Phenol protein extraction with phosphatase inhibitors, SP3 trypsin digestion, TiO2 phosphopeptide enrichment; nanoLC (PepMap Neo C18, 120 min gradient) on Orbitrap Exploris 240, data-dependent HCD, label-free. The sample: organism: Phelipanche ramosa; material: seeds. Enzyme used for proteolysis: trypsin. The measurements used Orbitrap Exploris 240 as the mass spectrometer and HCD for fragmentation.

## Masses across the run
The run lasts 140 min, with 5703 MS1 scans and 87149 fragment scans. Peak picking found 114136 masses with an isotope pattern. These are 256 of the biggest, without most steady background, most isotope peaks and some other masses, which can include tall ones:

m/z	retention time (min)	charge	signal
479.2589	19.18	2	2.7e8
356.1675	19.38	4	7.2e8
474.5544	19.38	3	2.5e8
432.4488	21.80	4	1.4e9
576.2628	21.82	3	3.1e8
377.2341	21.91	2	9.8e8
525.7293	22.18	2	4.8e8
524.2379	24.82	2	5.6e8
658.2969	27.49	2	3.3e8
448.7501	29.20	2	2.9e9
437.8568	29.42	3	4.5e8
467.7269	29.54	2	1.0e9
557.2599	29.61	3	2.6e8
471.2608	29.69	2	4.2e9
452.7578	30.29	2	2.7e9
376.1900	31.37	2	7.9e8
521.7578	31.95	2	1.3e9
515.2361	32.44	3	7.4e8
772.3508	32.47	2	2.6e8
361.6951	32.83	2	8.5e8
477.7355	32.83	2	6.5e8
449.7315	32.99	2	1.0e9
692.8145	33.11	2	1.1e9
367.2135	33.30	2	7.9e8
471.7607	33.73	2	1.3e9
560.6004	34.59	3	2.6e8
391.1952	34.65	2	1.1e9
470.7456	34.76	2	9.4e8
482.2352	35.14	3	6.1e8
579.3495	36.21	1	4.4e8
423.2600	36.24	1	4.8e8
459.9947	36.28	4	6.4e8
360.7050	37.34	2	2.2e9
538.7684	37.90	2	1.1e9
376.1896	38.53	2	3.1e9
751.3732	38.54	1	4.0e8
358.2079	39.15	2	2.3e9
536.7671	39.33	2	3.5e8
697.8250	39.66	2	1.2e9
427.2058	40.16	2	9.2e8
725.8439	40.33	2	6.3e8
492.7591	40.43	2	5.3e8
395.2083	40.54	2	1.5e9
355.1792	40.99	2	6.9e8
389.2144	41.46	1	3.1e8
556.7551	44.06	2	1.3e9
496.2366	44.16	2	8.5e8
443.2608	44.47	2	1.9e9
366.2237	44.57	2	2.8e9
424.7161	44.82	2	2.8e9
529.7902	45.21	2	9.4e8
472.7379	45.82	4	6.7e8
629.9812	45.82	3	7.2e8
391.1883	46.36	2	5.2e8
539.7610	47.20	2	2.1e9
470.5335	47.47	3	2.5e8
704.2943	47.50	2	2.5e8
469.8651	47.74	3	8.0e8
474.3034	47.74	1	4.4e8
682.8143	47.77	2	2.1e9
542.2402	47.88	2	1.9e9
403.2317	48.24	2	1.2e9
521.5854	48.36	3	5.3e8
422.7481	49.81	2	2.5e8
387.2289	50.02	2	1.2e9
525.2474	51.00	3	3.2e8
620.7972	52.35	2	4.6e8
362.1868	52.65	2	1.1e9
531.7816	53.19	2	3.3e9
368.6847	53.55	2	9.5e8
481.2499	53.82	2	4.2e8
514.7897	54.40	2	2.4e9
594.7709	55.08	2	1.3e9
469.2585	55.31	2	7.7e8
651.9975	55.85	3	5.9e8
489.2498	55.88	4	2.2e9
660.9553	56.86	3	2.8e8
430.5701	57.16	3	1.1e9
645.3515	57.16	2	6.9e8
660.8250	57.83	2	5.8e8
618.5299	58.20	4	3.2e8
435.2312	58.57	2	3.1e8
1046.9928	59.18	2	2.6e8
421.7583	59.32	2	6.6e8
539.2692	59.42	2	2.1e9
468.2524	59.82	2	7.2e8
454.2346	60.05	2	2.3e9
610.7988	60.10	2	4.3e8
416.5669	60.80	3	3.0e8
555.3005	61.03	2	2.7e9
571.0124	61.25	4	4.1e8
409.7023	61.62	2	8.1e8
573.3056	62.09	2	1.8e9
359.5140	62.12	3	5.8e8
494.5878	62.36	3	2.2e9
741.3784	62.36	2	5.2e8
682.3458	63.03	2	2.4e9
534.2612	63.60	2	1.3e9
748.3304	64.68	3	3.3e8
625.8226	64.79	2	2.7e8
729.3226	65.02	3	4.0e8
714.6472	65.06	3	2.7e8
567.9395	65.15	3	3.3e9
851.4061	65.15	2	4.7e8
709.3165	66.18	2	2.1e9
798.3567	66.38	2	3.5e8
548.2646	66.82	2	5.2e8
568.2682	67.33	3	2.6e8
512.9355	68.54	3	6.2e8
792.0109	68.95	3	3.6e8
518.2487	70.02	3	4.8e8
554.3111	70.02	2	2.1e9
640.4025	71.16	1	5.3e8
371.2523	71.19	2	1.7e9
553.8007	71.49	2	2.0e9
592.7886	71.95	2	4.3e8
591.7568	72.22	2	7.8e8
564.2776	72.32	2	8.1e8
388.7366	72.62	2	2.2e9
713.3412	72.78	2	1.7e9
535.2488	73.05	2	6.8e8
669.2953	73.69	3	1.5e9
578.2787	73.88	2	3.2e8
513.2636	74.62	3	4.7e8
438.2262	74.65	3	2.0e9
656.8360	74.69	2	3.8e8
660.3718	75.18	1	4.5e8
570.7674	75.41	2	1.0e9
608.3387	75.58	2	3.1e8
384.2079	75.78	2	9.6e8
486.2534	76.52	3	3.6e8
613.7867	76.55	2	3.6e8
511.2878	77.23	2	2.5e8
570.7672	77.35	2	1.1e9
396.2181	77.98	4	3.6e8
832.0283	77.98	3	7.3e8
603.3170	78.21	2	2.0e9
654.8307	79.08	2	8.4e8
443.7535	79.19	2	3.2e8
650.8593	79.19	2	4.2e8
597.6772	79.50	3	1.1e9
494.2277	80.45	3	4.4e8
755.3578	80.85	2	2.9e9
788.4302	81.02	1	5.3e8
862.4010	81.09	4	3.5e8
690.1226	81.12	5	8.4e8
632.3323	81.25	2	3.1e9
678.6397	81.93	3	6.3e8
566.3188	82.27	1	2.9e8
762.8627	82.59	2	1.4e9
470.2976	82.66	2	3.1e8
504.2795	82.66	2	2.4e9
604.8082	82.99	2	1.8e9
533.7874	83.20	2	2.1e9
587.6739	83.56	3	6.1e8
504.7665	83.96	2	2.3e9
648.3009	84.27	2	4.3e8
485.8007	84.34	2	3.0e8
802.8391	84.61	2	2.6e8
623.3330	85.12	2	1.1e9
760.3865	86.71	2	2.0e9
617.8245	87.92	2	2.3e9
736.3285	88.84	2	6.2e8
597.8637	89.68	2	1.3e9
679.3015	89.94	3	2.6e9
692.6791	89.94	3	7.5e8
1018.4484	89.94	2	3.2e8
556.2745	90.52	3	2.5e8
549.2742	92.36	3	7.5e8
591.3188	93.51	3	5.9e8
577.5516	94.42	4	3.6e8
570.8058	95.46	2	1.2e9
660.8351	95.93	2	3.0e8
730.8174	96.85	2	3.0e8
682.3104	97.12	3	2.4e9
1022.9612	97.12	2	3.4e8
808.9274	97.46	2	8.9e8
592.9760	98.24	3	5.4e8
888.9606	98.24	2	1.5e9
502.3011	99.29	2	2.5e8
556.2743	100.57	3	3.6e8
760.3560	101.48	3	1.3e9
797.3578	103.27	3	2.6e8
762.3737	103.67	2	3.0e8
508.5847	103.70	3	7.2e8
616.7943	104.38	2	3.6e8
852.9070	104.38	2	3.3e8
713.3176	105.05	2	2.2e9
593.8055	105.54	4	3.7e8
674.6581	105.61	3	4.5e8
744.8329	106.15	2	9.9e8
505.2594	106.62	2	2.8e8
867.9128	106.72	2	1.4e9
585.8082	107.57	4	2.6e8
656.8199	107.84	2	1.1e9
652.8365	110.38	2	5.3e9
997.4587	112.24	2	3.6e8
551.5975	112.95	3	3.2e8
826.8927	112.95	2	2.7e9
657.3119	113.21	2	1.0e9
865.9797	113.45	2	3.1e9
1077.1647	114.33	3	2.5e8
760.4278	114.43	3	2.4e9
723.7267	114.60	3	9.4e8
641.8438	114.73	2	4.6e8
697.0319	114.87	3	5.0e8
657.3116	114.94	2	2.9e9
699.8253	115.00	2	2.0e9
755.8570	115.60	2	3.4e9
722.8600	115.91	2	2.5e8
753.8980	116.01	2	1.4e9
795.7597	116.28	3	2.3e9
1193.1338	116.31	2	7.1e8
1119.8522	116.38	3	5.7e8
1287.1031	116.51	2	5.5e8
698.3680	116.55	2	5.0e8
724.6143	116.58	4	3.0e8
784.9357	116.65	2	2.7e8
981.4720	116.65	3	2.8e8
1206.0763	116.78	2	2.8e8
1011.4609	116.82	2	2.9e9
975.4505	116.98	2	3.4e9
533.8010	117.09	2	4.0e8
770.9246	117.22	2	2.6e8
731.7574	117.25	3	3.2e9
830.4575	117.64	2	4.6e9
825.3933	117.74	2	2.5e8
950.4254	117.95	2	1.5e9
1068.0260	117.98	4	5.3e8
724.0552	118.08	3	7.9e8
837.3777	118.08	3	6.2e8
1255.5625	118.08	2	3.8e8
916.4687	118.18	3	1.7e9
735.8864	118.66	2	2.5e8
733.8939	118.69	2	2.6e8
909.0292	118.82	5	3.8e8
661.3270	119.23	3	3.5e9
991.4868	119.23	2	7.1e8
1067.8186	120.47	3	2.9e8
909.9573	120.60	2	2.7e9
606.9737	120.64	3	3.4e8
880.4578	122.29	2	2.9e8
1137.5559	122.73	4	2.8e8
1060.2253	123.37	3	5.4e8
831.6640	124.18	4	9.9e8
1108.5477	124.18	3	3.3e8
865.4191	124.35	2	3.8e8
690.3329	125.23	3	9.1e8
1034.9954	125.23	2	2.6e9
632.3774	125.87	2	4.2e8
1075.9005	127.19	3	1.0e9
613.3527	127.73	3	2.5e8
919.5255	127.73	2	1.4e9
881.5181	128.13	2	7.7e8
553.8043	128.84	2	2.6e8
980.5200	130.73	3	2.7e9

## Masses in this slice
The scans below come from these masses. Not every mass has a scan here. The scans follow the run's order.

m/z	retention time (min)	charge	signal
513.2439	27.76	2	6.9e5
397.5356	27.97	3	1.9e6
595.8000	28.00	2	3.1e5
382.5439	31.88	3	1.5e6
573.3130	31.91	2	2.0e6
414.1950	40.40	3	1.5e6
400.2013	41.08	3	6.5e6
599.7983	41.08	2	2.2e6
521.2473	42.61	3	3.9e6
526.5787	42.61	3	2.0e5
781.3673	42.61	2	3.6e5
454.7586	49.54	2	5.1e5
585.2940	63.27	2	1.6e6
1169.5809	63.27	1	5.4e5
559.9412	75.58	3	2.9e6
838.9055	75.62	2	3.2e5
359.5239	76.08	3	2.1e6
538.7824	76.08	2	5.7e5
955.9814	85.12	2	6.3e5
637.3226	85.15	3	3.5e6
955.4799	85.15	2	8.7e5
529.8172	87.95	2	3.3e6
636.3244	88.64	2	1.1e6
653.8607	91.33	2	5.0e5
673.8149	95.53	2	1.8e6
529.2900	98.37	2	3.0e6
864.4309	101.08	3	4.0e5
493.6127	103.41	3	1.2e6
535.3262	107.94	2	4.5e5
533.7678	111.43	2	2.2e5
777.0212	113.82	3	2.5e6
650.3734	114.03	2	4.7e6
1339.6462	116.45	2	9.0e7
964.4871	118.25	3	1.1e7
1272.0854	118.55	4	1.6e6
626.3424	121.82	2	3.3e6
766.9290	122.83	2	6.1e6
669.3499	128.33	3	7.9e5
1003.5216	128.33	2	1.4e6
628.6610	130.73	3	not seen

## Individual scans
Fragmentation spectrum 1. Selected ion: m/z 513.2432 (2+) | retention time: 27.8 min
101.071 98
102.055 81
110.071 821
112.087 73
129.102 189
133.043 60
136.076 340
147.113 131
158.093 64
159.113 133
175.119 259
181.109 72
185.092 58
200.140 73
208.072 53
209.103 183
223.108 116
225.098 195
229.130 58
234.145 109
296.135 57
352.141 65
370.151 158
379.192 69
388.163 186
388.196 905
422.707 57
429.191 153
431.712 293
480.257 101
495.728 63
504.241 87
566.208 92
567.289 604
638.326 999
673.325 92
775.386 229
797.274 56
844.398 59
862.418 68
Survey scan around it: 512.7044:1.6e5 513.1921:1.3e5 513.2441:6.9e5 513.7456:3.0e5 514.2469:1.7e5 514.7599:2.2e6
Peak assignments: 638.326 -> y6, 388.196 -> y7++, 110.071 -> imm(H), 567.289 -> y5, 136.076 -> imm(Y), 431.712 -> y8++, 175.119 -> y1, 775.386 -> y7, 225.098 -> int(SH), 388.163 -> b3, 209.103 -> int(HA), 370.151 -> b3-H2O, 223.108 -> a2, 480.257 -> y4, 504.241 -> p-H2O++, 112.087 -> imm(R-NH3), 181.109 -> int(HA-CO), 379.192 -> y7-H2O++, 862.418 -> y8, 158.093 -> y1-NH3, 229.130 -> y2-NH3, 296.135 -> int(SHA), 422.707 -> y8-H2O++
Putative peptide: YSHASSFAR (almost certain)

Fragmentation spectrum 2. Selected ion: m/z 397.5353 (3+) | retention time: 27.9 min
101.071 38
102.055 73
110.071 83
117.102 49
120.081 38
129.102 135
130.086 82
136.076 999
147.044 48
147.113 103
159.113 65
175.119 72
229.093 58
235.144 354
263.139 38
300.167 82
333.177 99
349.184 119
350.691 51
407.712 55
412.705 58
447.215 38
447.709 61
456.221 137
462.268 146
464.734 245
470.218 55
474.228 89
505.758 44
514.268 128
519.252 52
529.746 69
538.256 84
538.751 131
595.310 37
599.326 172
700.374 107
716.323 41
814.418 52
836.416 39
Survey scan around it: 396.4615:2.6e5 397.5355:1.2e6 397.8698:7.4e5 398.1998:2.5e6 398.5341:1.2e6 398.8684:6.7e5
Peak assignments: 136.076 -> imm(Y), 235.144 -> a2, 464.734 -> y8++, 599.326 -> y5, 462.268 -> y4, 456.221 -> b8-H2O++, 514.268 -> y9++, 349.184 -> y3, 700.374 -> y6, 110.071 -> imm(H), 300.167 -> y5++, 175.119 -> y1, 412.705 -> b7-H2O++, 229.093 -> int(NN), 407.712 -> y7++, 814.418 -> y7, 350.691 -> y6++, 505.758 -> y9-NH3++, 263.139 -> b2
Putative peptide: YVNNTHLSSR (almost certain)

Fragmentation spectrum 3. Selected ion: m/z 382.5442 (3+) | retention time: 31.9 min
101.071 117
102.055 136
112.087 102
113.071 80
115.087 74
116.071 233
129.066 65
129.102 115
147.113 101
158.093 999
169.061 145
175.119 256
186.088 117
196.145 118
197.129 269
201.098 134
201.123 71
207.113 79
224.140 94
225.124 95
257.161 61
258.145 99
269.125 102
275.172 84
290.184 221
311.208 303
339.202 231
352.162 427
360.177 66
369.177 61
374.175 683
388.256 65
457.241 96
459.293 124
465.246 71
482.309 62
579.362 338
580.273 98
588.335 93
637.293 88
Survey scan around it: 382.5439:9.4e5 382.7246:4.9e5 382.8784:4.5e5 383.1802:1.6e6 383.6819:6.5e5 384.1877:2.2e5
Peak assignments: 102.055 -> imm(E), 459.293 -> y4, 101.071 -> imm(Q), 129.102 -> y1-H2O, 147.113 -> y1, 258.145 -> y2-NH3, 457.241 -> b4, 588.335 -> y5, 275.172 -> y2, 113.071 -> b2-H2O++, 388.256 -> y3, 257.161 -> y2-H2O
Putative peptide: NKDVTEAIQK (highly likely)

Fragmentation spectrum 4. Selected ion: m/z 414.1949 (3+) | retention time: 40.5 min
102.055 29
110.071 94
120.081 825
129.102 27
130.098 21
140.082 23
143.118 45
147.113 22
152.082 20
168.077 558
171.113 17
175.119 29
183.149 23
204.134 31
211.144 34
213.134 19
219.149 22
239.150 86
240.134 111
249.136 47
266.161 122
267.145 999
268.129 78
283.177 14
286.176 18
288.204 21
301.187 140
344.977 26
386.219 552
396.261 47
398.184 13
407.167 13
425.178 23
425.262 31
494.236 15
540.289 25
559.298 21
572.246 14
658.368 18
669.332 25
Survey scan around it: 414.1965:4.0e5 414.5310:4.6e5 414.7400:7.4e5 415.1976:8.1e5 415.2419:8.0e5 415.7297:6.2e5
Peak assignments: 120.081 -> imm(F), 110.071 -> imm(H), 425.262 -> y3, 175.119 -> y1, 102.055 -> imm(E), 669.332 -> y5, 540.289 -> y4, 425.178 -> b4, 288.204 -> y2, 213.134 -> y3++, 572.246 -> b5, 407.167 -> b4-H2O
Putative peptide: HGETFEDHLR (almost certain)

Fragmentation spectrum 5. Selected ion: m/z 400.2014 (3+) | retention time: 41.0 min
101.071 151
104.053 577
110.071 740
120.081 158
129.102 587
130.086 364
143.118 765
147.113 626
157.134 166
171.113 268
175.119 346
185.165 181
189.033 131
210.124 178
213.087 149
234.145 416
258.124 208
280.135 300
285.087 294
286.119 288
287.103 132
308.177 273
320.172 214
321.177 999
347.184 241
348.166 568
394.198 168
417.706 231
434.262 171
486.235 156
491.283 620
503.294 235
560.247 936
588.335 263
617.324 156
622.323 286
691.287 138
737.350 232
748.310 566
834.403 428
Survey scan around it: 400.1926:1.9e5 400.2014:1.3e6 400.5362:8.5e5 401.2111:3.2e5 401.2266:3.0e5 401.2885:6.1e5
Peak assignments: 321.177 -> y3, 560.247 -> b5-NH3, 143.118 -> int(GI-CO), 110.071 -> imm(H), 147.113 -> y1, 491.283 -> y5, 129.102 -> y1-H2O, 104.053 -> imm(M), 348.166 -> b3-NH3, 748.310 -> b7-NH3, 834.403 -> y8, 234.145 -> y2, 130.086 -> y1-NH3, 280.135 -> b5-H2O++, 622.323 -> y6, 171.113 -> int(GI), 347.184 -> b3-H2O, 737.350 -> y7, 417.706 -> y8++, 210.124 -> b2-H2O, 434.262 -> y4, 394.198 -> p-H2O+++, 486.235 -> y9++, 101.071 -> a1, 213.087 -> int(PD), 691.287 -> b6-NH3
Putative peptide: QVHPDMGISSK (almost certain)

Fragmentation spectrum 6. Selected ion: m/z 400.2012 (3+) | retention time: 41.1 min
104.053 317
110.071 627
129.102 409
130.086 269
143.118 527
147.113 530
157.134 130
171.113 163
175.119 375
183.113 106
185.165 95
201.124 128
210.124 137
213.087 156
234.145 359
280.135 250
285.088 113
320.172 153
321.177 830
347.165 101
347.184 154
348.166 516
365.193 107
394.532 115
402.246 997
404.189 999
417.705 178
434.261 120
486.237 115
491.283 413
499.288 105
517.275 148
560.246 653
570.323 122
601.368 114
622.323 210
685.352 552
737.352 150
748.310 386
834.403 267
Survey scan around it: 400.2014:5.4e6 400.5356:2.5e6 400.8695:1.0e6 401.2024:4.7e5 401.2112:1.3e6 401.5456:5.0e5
The same precursor as scan 5 and at about the same time. Recurring here: scan 5's y3, y4, y5, y6, y7, y8, y8++ and y9++.
Peak assignments: 321.177 -> y3, 560.246 -> b5-NH3, 110.071 -> imm(H), 147.113 -> y1, 143.118 -> int(GI-CO), 348.166 -> b3-NH3, 491.283 -> y5, 129.102 -> y1-H2O, 748.310 -> b7-NH3, 234.145 -> y2, 104.053 -> imm(M), 130.086 -> y1-NH3, 834.403 -> y8, 280.135 -> b5-H2O++, 622.323 -> y6, 417.705 -> y8++, 171.113 -> int(GI), 213.087 -> int(PD), 347.184 -> b3-H2O, 737.352 -> y7, 210.124 -> b2-H2O, 201.124 -> int(IS), 434.261 -> y4, 486.237 -> y9++, 365.193 -> b3, 183.113 -> int(IS-H2O)
Putative peptide: QVHPDMGISSK (almost certain)

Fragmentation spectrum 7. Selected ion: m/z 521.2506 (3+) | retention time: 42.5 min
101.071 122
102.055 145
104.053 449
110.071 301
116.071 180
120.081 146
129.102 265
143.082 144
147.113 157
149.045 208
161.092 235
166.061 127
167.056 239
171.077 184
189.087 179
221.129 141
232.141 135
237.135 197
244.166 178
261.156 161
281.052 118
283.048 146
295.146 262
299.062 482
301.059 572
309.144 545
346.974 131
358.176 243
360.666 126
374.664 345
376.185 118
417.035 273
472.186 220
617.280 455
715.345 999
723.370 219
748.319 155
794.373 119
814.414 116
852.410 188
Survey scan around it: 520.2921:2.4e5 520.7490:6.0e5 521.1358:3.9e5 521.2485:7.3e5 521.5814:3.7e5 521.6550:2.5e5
Peak assignments: 715.345 -> y6, 309.144 -> b6++, 617.280 -> b6, 104.053 -> imm(M), 374.664 -> b7++, 110.071 -> imm(H), 129.102 -> y1-H2O, 358.176 -> y6++, 472.186 -> int(PMDQ), 237.135 -> b2, 244.166 -> y2, 147.113 -> y1, 748.319 -> b7, 101.071 -> imm(Q), 814.414 -> y7
Putative peptide: VHDAGHMVPMDQPK (highly likely)

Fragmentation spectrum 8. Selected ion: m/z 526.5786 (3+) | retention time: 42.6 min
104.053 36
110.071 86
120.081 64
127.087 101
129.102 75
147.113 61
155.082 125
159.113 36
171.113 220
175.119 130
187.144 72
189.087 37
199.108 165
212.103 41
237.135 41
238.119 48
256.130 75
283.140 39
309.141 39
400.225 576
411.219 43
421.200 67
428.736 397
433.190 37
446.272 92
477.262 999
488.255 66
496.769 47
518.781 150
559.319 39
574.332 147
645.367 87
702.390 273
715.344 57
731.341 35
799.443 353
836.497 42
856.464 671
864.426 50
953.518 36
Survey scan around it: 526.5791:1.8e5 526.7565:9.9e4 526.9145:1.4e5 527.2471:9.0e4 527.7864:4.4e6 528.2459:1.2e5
Against scan 7, the neutral mass is about 15.98 Da heavier. Recurring here: scan 7's b2, b6++, y1 and y6.
Peak assignments: 110.071 -> imm(H), 129.102 -> y1-H2O, 147.113 -> y1, 715.344 -> y6, 212.103 -> b4++, 237.135 -> b2, 309.141 -> b6++, 104.053 -> imm(M)
Putative peptide: VHDAGHM[Oxidation]VPMDQPK (more likely than not); alternatively VHDAGHMVPM[Oxidation]DQPK (less likely)
Too few site-determining ions to place the modification firmly.

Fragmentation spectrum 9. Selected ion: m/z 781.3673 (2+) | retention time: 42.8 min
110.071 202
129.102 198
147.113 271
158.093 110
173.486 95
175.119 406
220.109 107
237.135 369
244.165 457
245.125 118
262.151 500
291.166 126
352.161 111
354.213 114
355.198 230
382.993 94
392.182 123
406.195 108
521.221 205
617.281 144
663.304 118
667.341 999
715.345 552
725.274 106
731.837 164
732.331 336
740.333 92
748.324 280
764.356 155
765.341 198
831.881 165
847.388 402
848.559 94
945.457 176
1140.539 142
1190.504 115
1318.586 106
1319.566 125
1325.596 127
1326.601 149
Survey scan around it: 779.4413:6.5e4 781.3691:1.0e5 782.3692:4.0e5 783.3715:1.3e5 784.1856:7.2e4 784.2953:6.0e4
The same neutral mass as scan 7, at another charge and at about the same time. Shared peaks include scan 7's b2, b6, b7, y1, y2 and y6.
Peak assignments: 715.345 -> y6, 244.165 -> y2, 847.388 -> b8, 237.135 -> b2, 748.324 -> b7, 147.113 -> y1, 355.198 -> y3-NH3, 110.071 -> imm(H), 129.102 -> y1-H2O, 945.457 -> y8, 731.837 -> y13++, 1326.601 -> y12 iso1, 617.281 -> b6, 1325.596 -> y12, 663.304 -> y12++, 1190.504 -> b11, 354.213 -> y3-H2O, 352.161 -> b3, 1318.586 -> b12
Putative peptide: VHDAGHMVPMDQPK (almost certain)

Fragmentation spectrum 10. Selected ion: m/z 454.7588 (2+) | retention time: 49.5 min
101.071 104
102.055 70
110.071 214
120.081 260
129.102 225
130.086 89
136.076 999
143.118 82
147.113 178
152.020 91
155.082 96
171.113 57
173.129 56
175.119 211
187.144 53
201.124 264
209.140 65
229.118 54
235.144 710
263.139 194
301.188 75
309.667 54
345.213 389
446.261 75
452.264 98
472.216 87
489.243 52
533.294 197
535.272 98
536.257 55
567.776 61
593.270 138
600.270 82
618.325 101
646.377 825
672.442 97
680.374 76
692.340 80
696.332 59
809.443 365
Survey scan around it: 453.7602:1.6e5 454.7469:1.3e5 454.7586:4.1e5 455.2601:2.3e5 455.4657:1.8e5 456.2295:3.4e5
Peak assignments: 136.076 -> imm(Y), 646.377 -> y6, 235.144 -> a2, 345.213 -> y3, 809.443 -> y7, 201.124 -> int(LS), 129.102 -> y1-H2O, 533.294 -> y5, 263.139 -> b2, 147.113 -> y1, 130.086 -> y1-NH3, 446.261 -> y4, 173.129 -> int(LS-CO)
Putative peptide: VYLSTPTK (almost certain)

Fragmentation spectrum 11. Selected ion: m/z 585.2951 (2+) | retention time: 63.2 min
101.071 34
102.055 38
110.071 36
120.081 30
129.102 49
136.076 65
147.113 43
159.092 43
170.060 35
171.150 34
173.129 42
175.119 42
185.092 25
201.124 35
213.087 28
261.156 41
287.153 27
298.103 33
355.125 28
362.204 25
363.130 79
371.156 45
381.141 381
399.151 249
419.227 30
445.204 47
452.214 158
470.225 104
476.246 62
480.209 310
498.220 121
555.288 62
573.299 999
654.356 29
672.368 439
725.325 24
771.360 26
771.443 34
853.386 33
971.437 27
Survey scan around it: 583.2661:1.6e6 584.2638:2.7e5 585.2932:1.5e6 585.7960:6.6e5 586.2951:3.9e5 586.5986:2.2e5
Peak assignments: 573.299 -> y7, 672.368 -> y8, 381.141 -> b4-H2O, 480.209 -> b5-H2O, 399.151 -> b4, 498.220 -> b5, 470.225 -> a5, 555.288 -> y7-H2O, 476.246 -> y6, 129.102 -> y1-H2O, 371.156 -> a4, 147.113 -> y1, 173.129 -> int(TV-CO), 261.156 -> y3, 102.055 -> imm(E), 201.124 -> int(TV), 101.071 -> imm(Q), 771.443 -> y9, 298.103 -> b3, 419.227 -> y5, 654.356 -> y8-H2O, 287.153 -> y7++, 362.204 -> y4
Putative peptide: [Gln->pyro-Glu]-QGETVVPGGTGGK (almost certain)

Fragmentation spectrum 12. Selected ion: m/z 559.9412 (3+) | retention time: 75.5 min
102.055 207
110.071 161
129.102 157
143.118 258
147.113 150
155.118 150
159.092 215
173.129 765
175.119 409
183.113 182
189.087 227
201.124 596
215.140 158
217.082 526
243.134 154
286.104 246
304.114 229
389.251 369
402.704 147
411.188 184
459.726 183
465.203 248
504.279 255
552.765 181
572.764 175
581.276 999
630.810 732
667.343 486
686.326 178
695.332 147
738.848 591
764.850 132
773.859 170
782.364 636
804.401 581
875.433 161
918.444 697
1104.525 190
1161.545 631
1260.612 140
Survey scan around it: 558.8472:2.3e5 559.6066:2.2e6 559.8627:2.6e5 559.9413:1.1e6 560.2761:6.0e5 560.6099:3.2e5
Peak assignments: 581.276 -> y9++, 173.129 -> a2, 630.810 -> y10++, 918.444 -> y7, 782.364 -> y13++, 1161.545 -> y9, 201.124 -> b2, 738.848 -> y12++, 804.401 -> y6, 217.082 -> int(SE), 667.343 -> y5, 175.119 -> y1, 389.251 -> y3, 504.279 -> y4, 286.104 -> int(SSE-H2O), 304.114 -> int(SSE), 189.087 -> int(SE-CO), 159.092 -> imm(W), 102.055 -> imm(E), 1104.525 -> y8, 459.726 -> y7++, 183.113 -> b2-H2O, 552.765 -> y8++, 686.326 -> y11-H2O++, 572.764 -> y9-NH3++, 110.071 -> imm(H), 215.140 -> int(TI), 402.704 -> y6++, 695.332 -> y11++, 1260.612 -> y10
Putative peptide: LSSEVGWNHYDTIR with an M+1 precursor (almost certain)

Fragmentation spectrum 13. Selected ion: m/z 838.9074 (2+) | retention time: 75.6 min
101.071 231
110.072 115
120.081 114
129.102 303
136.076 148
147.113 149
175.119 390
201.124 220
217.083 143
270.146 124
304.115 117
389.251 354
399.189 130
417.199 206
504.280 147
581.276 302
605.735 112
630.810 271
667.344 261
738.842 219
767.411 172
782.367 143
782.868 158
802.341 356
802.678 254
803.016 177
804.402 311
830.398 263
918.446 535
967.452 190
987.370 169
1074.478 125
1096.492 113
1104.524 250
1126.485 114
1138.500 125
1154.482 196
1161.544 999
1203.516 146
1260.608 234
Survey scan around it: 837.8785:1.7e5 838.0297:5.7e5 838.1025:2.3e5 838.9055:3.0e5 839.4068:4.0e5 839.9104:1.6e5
Peak assignments: 1161.544 -> y9, 918.446 -> y7, 175.119 -> y1, 389.251 -> y3, 804.402 -> y6, 581.276 -> y9++, 630.810 -> y10++, 830.398 -> p-NH3++, 667.344 -> y5, 1104.524 -> y8, 1260.608 -> y10, 201.124 -> b2, 738.842 -> y12++, 417.199 -> b4, 782.868 -> y13++ iso1, 136.076 -> imm(Y), 504.280 -> y4, 217.083 -> int(SE), 782.367 -> y13++, 399.189 -> b4-H2O, 270.146 -> b3-H2O, 304.115 -> int(SSE), 110.072 -> imm(H)
Putative peptide: LSSEVGWNHYDTIR (almost certain)

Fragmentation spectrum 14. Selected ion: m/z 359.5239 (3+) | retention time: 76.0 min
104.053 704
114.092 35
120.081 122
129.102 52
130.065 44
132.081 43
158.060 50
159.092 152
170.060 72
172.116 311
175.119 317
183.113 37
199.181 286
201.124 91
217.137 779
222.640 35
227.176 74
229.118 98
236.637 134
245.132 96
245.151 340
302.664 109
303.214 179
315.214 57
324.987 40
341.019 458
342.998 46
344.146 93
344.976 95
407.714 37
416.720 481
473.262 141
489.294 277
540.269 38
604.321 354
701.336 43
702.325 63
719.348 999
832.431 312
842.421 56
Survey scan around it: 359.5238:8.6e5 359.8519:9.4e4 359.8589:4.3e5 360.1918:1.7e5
Peak assignments: 719.348 -> y5, 217.137 -> a2, 104.053 -> imm(M), 416.720 -> y6++, 604.321 -> y4, 245.151 -> y3++, 175.119 -> y1, 832.431 -> y6, 199.181 -> int(IL-CO), 489.294 -> y3, 303.214 -> y2, 159.092 -> imm(W), 473.262 -> y7++, 236.637 -> y3-NH3++, 302.664 -> y4++, 229.118 -> int(LD), 245.132 -> b2, 344.146 -> int(LDD), 201.124 -> int(LD-CO), 227.176 -> int(IL), 702.325 -> y5-NH3, 701.336 -> y5-H2O, 407.714 -> y6-H2O++
Putative peptide: MILDDWKR (almost certain)

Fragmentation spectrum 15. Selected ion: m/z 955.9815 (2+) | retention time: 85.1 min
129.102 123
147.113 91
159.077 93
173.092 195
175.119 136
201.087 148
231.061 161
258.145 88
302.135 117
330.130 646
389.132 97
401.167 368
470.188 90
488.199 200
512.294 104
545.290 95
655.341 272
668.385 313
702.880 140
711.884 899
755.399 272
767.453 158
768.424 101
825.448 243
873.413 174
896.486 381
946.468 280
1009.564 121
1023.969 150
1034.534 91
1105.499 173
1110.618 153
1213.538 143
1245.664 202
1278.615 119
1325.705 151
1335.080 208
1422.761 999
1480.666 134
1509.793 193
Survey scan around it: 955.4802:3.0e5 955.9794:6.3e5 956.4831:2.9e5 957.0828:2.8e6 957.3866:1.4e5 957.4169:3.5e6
Peak assignments: 1422.761 -> y14, 711.884 -> y14++, 330.130 -> b3, 896.486 -> y8, 401.167 -> b4, 946.468 -> p-H2O++, 755.399 -> y15++, 655.341 -> y5, 825.448 -> y7, 488.199 -> b5, 1509.793 -> y15, 231.061 -> b2, 1110.618 -> y10, 1325.705 -> y13, 702.880 -> y14-H2O++, 129.102 -> y1-H2O, 1009.564 -> y9, 302.135 -> a3, 768.424 -> y6, 159.077 -> int(AS), 147.113 -> y1, 470.188 -> b5-H2O, 258.145 -> y2-H2O
Putative peptide: DDVASPGGTTIAGIHELEK with an M+1 precursor (almost certain)

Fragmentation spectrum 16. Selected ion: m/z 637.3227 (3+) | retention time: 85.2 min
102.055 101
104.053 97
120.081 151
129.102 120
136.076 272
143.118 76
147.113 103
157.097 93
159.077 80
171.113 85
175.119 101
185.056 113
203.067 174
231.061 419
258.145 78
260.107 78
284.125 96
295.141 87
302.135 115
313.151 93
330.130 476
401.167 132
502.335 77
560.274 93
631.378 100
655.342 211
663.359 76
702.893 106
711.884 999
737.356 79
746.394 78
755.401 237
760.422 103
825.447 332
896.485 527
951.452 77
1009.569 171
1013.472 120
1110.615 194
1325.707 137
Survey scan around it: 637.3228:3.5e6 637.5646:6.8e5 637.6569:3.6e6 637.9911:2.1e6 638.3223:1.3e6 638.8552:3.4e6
Peak assignments: 711.884 -> y14++, 896.485 -> y8, 330.130 -> b3, 231.061 -> b2, 825.447 -> y7, 755.401 -> y15++, 655.342 -> y5, 1110.615 -> y10, 203.067 -> a2, 1009.569 -> y9, 1325.707 -> y13, 401.167 -> b4, 129.102 -> y1-H2O, 302.135 -> a3, 147.113 -> y1, 102.055 -> imm(E), 313.151 -> int(ASPG), 171.113 -> int(VA), 159.077 -> int(AS), 746.394 -> y15-H2O++, 258.145 -> y2-H2O, 663.359 -> y13++, 143.118 -> int(VA-CO)
Putative peptide: DDVASPGGTTIAGIHELEK (almost certain)

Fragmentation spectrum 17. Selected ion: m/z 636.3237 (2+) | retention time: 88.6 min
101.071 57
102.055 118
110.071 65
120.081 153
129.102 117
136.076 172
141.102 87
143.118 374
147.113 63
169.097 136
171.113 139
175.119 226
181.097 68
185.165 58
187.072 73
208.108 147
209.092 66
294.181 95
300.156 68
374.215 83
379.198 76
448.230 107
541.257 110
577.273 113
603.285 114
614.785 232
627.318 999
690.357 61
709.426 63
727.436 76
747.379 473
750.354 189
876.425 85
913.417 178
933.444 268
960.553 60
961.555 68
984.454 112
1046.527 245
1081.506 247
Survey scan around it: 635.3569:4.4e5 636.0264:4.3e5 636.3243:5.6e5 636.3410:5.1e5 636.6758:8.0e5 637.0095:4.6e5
Peak assignments: 627.318 -> p-H2O++, 747.379 -> y6, 143.118 -> int(LG-CO), 933.444 -> y8, 1046.527 -> y9, 175.119 -> y1, 208.108 -> b2-H2O, 171.113 -> int(LG), 102.055 -> imm(E), 577.273 -> y4, 448.230 -> y3, 876.425 -> y7, 379.198 -> b4-NH3, 187.072 -> int(GE), 300.156 -> int(LGE), 209.092 -> b2-NH3, 690.357 -> y5, 101.071 -> a1
Putative peptide: QPLGEGLESWR (almost certain)

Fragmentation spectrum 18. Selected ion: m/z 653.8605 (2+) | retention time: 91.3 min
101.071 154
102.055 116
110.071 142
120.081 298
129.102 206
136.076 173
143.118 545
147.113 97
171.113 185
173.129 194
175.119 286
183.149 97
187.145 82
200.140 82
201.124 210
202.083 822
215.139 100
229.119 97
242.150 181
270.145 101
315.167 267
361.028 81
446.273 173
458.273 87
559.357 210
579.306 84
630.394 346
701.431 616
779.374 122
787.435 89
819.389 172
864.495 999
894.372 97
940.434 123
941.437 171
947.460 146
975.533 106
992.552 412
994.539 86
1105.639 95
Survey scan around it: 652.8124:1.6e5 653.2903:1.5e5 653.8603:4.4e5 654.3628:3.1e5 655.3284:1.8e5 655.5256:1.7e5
Peak assignments: 864.495 -> y8, 202.083 -> b2, 701.431 -> y7, 992.552 -> y9, 630.394 -> y6, 175.119 -> y1, 315.167 -> b3, 201.124 -> int(LS), 559.357 -> y5, 173.129 -> int(LS-CO), 242.150 -> int(LQ), 136.076 -> imm(Y), 446.273 -> y4, 101.071 -> imm(Q), 975.533 -> y9-NH3, 1105.639 -> y10
Putative peptide: SNLQYAALSALR (almost certain)

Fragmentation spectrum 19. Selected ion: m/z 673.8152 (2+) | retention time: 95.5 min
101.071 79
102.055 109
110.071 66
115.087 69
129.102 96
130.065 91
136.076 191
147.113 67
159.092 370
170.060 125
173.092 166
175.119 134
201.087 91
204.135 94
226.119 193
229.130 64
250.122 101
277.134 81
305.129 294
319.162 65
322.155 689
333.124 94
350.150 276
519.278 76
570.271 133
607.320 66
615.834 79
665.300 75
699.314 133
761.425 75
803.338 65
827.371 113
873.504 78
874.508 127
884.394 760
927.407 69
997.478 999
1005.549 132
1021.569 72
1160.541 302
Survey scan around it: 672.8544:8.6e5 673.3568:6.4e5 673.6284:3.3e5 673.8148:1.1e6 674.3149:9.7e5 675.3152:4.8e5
Peak assignments: 997.478 -> y8, 884.394 -> y7, 322.155 -> a2, 159.092 -> imm(W), 1160.541 -> y9, 350.150 -> b2, 136.076 -> imm(Y), 175.119 -> y1, 570.271 -> y4, 699.314 -> y5, 827.371 -> y6, 102.055 -> imm(E), 101.071 -> imm(Q), 665.300 -> p-NH3++
Putative peptide: WYLGQETYMR (almost certain)

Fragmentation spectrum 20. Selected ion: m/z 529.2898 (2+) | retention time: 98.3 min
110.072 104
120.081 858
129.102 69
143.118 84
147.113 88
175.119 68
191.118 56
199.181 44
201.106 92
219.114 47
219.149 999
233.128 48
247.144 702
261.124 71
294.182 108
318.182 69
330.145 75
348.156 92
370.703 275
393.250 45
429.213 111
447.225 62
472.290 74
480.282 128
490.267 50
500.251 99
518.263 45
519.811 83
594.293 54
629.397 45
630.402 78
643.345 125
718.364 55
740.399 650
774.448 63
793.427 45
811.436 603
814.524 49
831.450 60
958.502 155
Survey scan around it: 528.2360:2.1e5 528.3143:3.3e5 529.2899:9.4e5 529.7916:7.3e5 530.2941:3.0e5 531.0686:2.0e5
Peak assignments: 219.149 -> a2, 120.081 -> imm(F), 247.144 -> b2, 740.399 -> y6, 811.436 -> y7, 370.703 -> y6++, 958.502 -> y8, 480.282 -> y4, 643.345 -> y5, 294.182 -> y2, 348.156 -> int(PYS), 147.113 -> y1, 330.145 -> int(PYS-H2O), 261.124 -> int(PY), 318.182 -> b3, 129.102 -> y1-H2O, 447.225 -> int(PYSV), 191.118 -> int(FA-CO), 594.293 -> int(PYSVF), 233.128 -> int(PY-CO), 219.114 -> int(FA), 793.427 -> y7-H2O, 393.250 -> y3
Putative peptide: VFAPYSVFK (almost certain)

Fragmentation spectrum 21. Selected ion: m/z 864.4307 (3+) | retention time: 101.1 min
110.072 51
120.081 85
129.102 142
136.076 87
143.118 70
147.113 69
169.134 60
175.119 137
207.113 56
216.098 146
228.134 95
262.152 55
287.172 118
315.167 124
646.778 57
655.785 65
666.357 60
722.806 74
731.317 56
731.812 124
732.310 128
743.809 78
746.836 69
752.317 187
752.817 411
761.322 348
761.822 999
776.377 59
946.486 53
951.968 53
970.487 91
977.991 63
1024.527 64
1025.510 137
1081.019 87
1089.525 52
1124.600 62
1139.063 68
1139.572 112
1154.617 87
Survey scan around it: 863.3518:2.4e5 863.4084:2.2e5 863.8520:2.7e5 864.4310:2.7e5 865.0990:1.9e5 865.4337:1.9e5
Peak assignments: 216.098 -> b3, 129.102 -> y1-H2O, 1025.510 -> y18++, 315.167 -> b4, 287.172 -> a4, 1139.572 -> y20++ iso1, 1081.019 -> y19-NH3++, 120.081 -> imm(F), 147.113 -> y1, 1139.063 -> y20++, 776.377 -> y7, 946.486 -> y9, 951.968 -> y17++, 1089.525 -> y19++, 110.072 -> imm(H)
Putative peptide: SAGVVQFDTTQNHFLAVGEDSQIK (highly likely)

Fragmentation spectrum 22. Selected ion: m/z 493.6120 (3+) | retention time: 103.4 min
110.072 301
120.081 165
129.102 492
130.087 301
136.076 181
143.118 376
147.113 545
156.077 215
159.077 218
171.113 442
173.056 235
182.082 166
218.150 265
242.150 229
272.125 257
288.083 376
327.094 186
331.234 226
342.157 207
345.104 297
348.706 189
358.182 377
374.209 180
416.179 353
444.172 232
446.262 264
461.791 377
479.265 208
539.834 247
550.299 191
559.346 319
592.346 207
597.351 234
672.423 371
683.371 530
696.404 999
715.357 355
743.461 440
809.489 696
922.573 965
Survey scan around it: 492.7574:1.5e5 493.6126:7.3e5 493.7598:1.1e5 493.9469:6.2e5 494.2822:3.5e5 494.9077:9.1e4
Peak assignments: 696.404 -> y6, 922.573 -> y8, 809.489 -> y7, 147.113 -> y1, 683.371 -> y13++, 129.102 -> y1-H2O, 171.113 -> b2, 461.791 -> y8++, 143.118 -> a2, 288.083 -> int(GDD), 559.346 -> y5, 110.072 -> imm(H), 130.087 -> y1-NH3, 345.104 -> int(GDDG), 218.150 -> y2, 446.262 -> y4, 272.125 -> int(DGV), 539.834 -> y10++, 173.056 -> int(GD), 597.351 -> y11++, 331.234 -> y3, 479.265 -> int(LHID), 348.706 -> y6++
Putative peptide: LGDDGVLLHIDLAK (almost certain)

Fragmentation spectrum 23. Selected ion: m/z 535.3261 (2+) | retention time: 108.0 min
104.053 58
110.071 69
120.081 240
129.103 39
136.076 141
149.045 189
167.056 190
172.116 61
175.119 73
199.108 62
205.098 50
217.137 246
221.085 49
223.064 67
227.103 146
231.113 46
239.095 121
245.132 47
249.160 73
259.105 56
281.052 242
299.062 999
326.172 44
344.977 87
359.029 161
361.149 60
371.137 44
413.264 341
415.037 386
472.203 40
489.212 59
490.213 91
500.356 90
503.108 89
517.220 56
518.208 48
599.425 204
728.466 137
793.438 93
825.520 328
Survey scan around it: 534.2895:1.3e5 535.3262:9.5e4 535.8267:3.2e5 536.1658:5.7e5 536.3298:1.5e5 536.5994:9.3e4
Peak assignments: 413.264 -> y7++, 825.520 -> y7, 217.137 -> a2, 599.425 -> y5, 728.466 -> y6, 500.356 -> y4, 175.119 -> y1, 104.053 -> imm(M), 245.132 -> b2, 326.172 -> int(PEV)
Putative peptide: MLPEVVLLR (almost certain)

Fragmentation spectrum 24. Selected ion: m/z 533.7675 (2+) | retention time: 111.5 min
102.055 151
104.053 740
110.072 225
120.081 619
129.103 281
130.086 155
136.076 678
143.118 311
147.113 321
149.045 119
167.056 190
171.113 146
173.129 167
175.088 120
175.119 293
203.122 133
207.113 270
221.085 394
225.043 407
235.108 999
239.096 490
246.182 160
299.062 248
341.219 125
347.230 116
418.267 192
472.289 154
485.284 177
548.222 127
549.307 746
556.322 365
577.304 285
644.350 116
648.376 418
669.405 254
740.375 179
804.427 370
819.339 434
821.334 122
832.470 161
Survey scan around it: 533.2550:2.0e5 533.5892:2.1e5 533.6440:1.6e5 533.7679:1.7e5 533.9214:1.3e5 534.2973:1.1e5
Peak assignments: none
Putative peptide: unidentified

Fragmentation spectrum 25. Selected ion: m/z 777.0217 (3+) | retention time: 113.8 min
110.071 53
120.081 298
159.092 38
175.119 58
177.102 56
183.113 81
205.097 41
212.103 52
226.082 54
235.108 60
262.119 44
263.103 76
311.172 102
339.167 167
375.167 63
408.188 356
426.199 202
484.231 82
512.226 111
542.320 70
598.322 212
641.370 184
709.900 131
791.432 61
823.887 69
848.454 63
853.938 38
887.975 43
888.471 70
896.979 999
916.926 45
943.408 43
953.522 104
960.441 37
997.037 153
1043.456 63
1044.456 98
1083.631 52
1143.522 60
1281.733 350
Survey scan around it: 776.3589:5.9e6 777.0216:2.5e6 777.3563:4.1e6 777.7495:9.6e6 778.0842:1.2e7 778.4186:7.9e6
Peak assignments: 120.081 -> imm(F), 263.103 -> b2, 823.887 -> y14++, 235.108 -> a2, 110.071 -> imm(H), 916.926 -> y15++, 159.092 -> imm(W), 960.441 -> y16++
Putative peptide: FDFSWGDAEYHQETLENLK (about even)

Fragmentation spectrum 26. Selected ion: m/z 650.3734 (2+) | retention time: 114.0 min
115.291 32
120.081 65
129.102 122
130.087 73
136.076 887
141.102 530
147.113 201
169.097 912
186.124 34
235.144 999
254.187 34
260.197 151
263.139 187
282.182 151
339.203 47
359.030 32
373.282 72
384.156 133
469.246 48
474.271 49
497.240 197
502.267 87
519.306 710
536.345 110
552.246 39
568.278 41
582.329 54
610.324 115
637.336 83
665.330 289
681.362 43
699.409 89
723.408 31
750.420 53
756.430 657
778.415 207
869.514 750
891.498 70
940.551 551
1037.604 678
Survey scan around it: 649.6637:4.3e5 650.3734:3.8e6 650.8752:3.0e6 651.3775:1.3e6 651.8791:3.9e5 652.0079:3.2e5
Peak assignments: 235.144 -> a2, 169.097 -> int(PA), 136.076 -> imm(Y), 869.514 -> y7, 519.306 -> y9++, 1037.604 -> y9, 756.430 -> y6, 940.551 -> y8, 141.102 -> int(PA-CO), 665.330 -> int(PAIGYY), 147.113 -> y1, 497.240 -> int(IGYY), 263.139 -> b2, 260.197 -> y2, 282.182 -> int(PAI), 384.156 -> int(GYY), 129.102 -> y1-H2O, 536.345 -> y4, 699.409 -> y5, 502.267 -> int(PAIGY), 130.087 -> y1-NH3, 373.282 -> y3, 339.203 -> int(PAIG)
Putative peptide: YVPAIGYYILK (almost certain)

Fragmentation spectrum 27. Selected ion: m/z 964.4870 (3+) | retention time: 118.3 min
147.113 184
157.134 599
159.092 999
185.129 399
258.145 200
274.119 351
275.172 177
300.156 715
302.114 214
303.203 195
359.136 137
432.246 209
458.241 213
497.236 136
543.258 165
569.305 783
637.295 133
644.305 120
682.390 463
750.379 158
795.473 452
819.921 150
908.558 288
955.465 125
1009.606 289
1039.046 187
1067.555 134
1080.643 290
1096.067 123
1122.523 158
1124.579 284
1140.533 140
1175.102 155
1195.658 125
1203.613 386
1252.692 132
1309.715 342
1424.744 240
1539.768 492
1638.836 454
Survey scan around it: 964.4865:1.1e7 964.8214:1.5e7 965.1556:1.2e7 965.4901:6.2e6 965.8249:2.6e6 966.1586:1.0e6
Peak assignments: none
Putative peptide: unidentified

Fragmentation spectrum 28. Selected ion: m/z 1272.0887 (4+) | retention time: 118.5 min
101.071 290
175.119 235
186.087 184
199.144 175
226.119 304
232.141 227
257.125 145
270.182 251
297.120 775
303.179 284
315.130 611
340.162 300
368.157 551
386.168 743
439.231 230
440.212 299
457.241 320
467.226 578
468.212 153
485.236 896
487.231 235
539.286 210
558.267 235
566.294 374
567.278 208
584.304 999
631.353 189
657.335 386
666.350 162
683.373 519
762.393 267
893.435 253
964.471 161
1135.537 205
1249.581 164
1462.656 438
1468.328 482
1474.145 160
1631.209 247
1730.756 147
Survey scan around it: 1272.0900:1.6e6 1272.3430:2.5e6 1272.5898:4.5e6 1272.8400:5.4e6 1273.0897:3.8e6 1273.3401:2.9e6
Peak assignments: none
Putative peptide: unidentified

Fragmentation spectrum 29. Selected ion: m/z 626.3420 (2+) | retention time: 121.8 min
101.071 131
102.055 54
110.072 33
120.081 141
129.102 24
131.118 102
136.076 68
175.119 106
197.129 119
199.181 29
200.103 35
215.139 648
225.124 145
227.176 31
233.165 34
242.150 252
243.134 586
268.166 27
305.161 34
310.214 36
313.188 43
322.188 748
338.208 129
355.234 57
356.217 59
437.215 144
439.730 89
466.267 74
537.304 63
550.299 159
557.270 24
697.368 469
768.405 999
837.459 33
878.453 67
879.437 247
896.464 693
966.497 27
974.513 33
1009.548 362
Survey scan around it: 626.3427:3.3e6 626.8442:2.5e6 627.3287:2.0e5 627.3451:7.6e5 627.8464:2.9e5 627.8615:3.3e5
Peak assignments: 768.405 -> y6, 322.188 -> y2, 896.464 -> y7, 215.139 -> a2, 243.134 -> b2, 697.368 -> y5, 1009.548 -> y8, 242.150 -> int(LQ), 879.437 -> y7-NH3, 550.299 -> y4, 225.124 -> b2-H2O, 437.215 -> y3, 120.081 -> imm(F), 101.071 -> imm(Q), 338.208 -> b3-H2O, 175.119 -> y1, 439.730 -> y7-H2O++, 466.267 -> b4-H2O, 878.453 -> y7-H2O, 537.304 -> b5-H2O, 356.217 -> b3, 355.234 -> int(LLQ), 102.055 -> a1, 313.188 -> int(LQA), 200.103 -> int(QA), 305.161 -> y2-NH3, 227.176 -> int(LL), 199.181 -> int(LL-CO)
Putative peptide: ELLQAFIDFR (about even); alternatively ELLQAFLDFR (about even)
I/L variants: identical fragment masses.

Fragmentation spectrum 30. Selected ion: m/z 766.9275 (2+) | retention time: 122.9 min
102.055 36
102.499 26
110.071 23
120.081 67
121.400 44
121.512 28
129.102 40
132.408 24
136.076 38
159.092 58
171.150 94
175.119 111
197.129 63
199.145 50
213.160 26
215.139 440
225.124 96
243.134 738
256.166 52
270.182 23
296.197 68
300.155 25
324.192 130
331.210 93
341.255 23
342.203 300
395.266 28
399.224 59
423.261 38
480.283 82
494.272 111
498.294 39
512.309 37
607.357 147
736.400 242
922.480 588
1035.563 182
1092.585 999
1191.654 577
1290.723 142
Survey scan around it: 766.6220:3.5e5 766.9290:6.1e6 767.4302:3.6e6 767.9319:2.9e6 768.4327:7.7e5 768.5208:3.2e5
Peak assignments: 1092.585 -> y9, 243.134 -> b2, 922.480 -> y7, 1191.654 -> y10, 215.139 -> a2, 342.203 -> b3, 736.400 -> y6, 1035.563 -> y8, 607.357 -> y5, 1290.723 -> y11, 324.192 -> b3-H2O, 494.272 -> y4, 175.119 -> y1, 225.124 -> b2-H2O, 171.150 -> int(VV-CO), 331.210 -> y3, 480.283 -> b5-H2O, 159.092 -> imm(W), 256.166 -> int(VVG), 199.145 -> int(VV), 498.294 -> b5, 423.261 -> b4-H2O, 136.076 -> imm(Y), 102.055 -> a1, 213.160 -> int(LV), 270.182 -> int(VGL)
Putative peptide: ELVVGLWELYGVR (almost certain)

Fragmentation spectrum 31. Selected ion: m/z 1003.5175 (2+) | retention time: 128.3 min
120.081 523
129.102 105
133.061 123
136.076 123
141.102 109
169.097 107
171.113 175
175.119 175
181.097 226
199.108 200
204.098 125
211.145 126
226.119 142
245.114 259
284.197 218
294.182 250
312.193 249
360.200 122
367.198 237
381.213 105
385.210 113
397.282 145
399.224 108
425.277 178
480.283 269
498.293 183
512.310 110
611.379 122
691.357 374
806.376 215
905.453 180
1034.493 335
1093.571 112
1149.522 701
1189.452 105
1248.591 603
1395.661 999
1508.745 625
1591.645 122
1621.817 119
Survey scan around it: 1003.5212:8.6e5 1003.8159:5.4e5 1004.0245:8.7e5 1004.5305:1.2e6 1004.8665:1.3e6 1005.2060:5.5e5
Peak assignments: 1395.661 -> y12, 1149.522 -> y10, 1508.745 -> y13, 1248.591 -> y11, 120.081 -> imm(F), 691.357 -> y6, 1034.493 -> y9, 480.283 -> b5-H2O, 294.182 -> int(PTI-H2O), 312.193 -> int(PTI), 367.198 -> b4-H2O, 181.097 -> int(PT-H2O), 199.108 -> int(PT), 498.293 -> b5, 905.453 -> y8, 425.277 -> int(PTII), 175.119 -> y1, 171.113 -> int(LG), 360.200 -> y3, 611.379 -> b6, 1621.817 -> y14, 385.210 -> b4, 399.224 -> int(SPTI), 169.097 -> b2-H2O
Putative peptide: VSPTIIFVDEVDSMLGQR (almost certain)

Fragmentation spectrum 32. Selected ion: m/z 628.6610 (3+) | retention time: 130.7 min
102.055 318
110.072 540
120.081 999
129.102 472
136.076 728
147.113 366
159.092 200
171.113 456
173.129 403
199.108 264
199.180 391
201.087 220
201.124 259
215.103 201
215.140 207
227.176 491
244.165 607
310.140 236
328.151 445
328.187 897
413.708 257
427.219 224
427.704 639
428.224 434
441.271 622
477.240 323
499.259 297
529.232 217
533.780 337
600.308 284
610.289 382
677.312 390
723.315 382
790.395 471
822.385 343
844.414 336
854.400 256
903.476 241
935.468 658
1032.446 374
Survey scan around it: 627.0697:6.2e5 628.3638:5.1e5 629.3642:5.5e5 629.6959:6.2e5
Peak assignments: 136.076 -> imm(Y), 129.102 -> y1-H2O, 790.395 -> y8, 677.312 -> y7, 147.113 -> y1, 533.780 -> y10++, 102.055 -> a1, 903.476 -> y9, 215.140 -> a2
Putative peptide: ELADYIIYIIDVSGGDK (highly likely)

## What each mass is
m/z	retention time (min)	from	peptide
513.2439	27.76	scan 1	YSHASSFAR
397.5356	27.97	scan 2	YVNNTHLSSR
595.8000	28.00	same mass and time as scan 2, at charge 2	YVNNTHLSSR
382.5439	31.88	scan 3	NKDVTEAIQK
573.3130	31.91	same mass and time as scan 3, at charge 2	NKDVTEAIQK
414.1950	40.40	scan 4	HGETFEDHLR
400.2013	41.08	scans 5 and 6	QVHPDMGISSK
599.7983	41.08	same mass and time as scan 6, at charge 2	QVHPDMGISSK
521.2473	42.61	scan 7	VHDAGHMVPMDQPK
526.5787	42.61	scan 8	VHDAGHM[Oxidation]VPMDQPK (site uncertain)
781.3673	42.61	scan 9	VHDAGHMVPMDQPK
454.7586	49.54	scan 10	VYLSTPTK
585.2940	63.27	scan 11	[Gln->pyro-Glu]-QGETVVPGGTGGK
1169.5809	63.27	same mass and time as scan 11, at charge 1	[Gln->pyro-Glu]-QGETVVPGGTGGK
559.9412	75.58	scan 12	LSSEVGWNHYDTIR with an M+1 precursor
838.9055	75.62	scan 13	LSSEVGWNHYDTIR
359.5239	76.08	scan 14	MILDDWKR
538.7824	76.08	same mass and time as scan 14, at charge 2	MILDDWKR
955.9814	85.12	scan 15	DDVASPGGTTIAGIHELEK with an M+1 precursor
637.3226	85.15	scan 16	DDVASPGGTTIAGIHELEK
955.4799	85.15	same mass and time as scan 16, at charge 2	DDVASPGGTTIAGIHELEK
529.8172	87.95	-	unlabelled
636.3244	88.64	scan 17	QPLGEGLESWR
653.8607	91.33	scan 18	SNLQYAALSALR
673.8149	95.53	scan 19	WYLGQETYMR
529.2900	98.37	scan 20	VFAPYSVFK
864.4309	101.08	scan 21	SAGVVQFDTTQNHFLAVGEDSQIK
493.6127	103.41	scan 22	LGDDGVLLHIDLAK
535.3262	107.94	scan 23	MLPEVVLLR
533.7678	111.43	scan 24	unlabelled
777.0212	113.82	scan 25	FDFSWGDAEYHQETLENLK (uncertain)
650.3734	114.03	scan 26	YVPAIGYYILK
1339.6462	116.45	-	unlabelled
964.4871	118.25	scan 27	unlabelled
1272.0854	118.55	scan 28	unlabelled
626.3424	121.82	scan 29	ELLQAFIDFR (I or L uncertain)
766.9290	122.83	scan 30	ELVVGLWELYGVR
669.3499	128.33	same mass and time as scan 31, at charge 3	VSPTIIFVDEVDSMLGQR
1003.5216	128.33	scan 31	VSPTIIFVDEVDSMLGQR
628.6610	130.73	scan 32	ELADYIIYIIDVSGGDK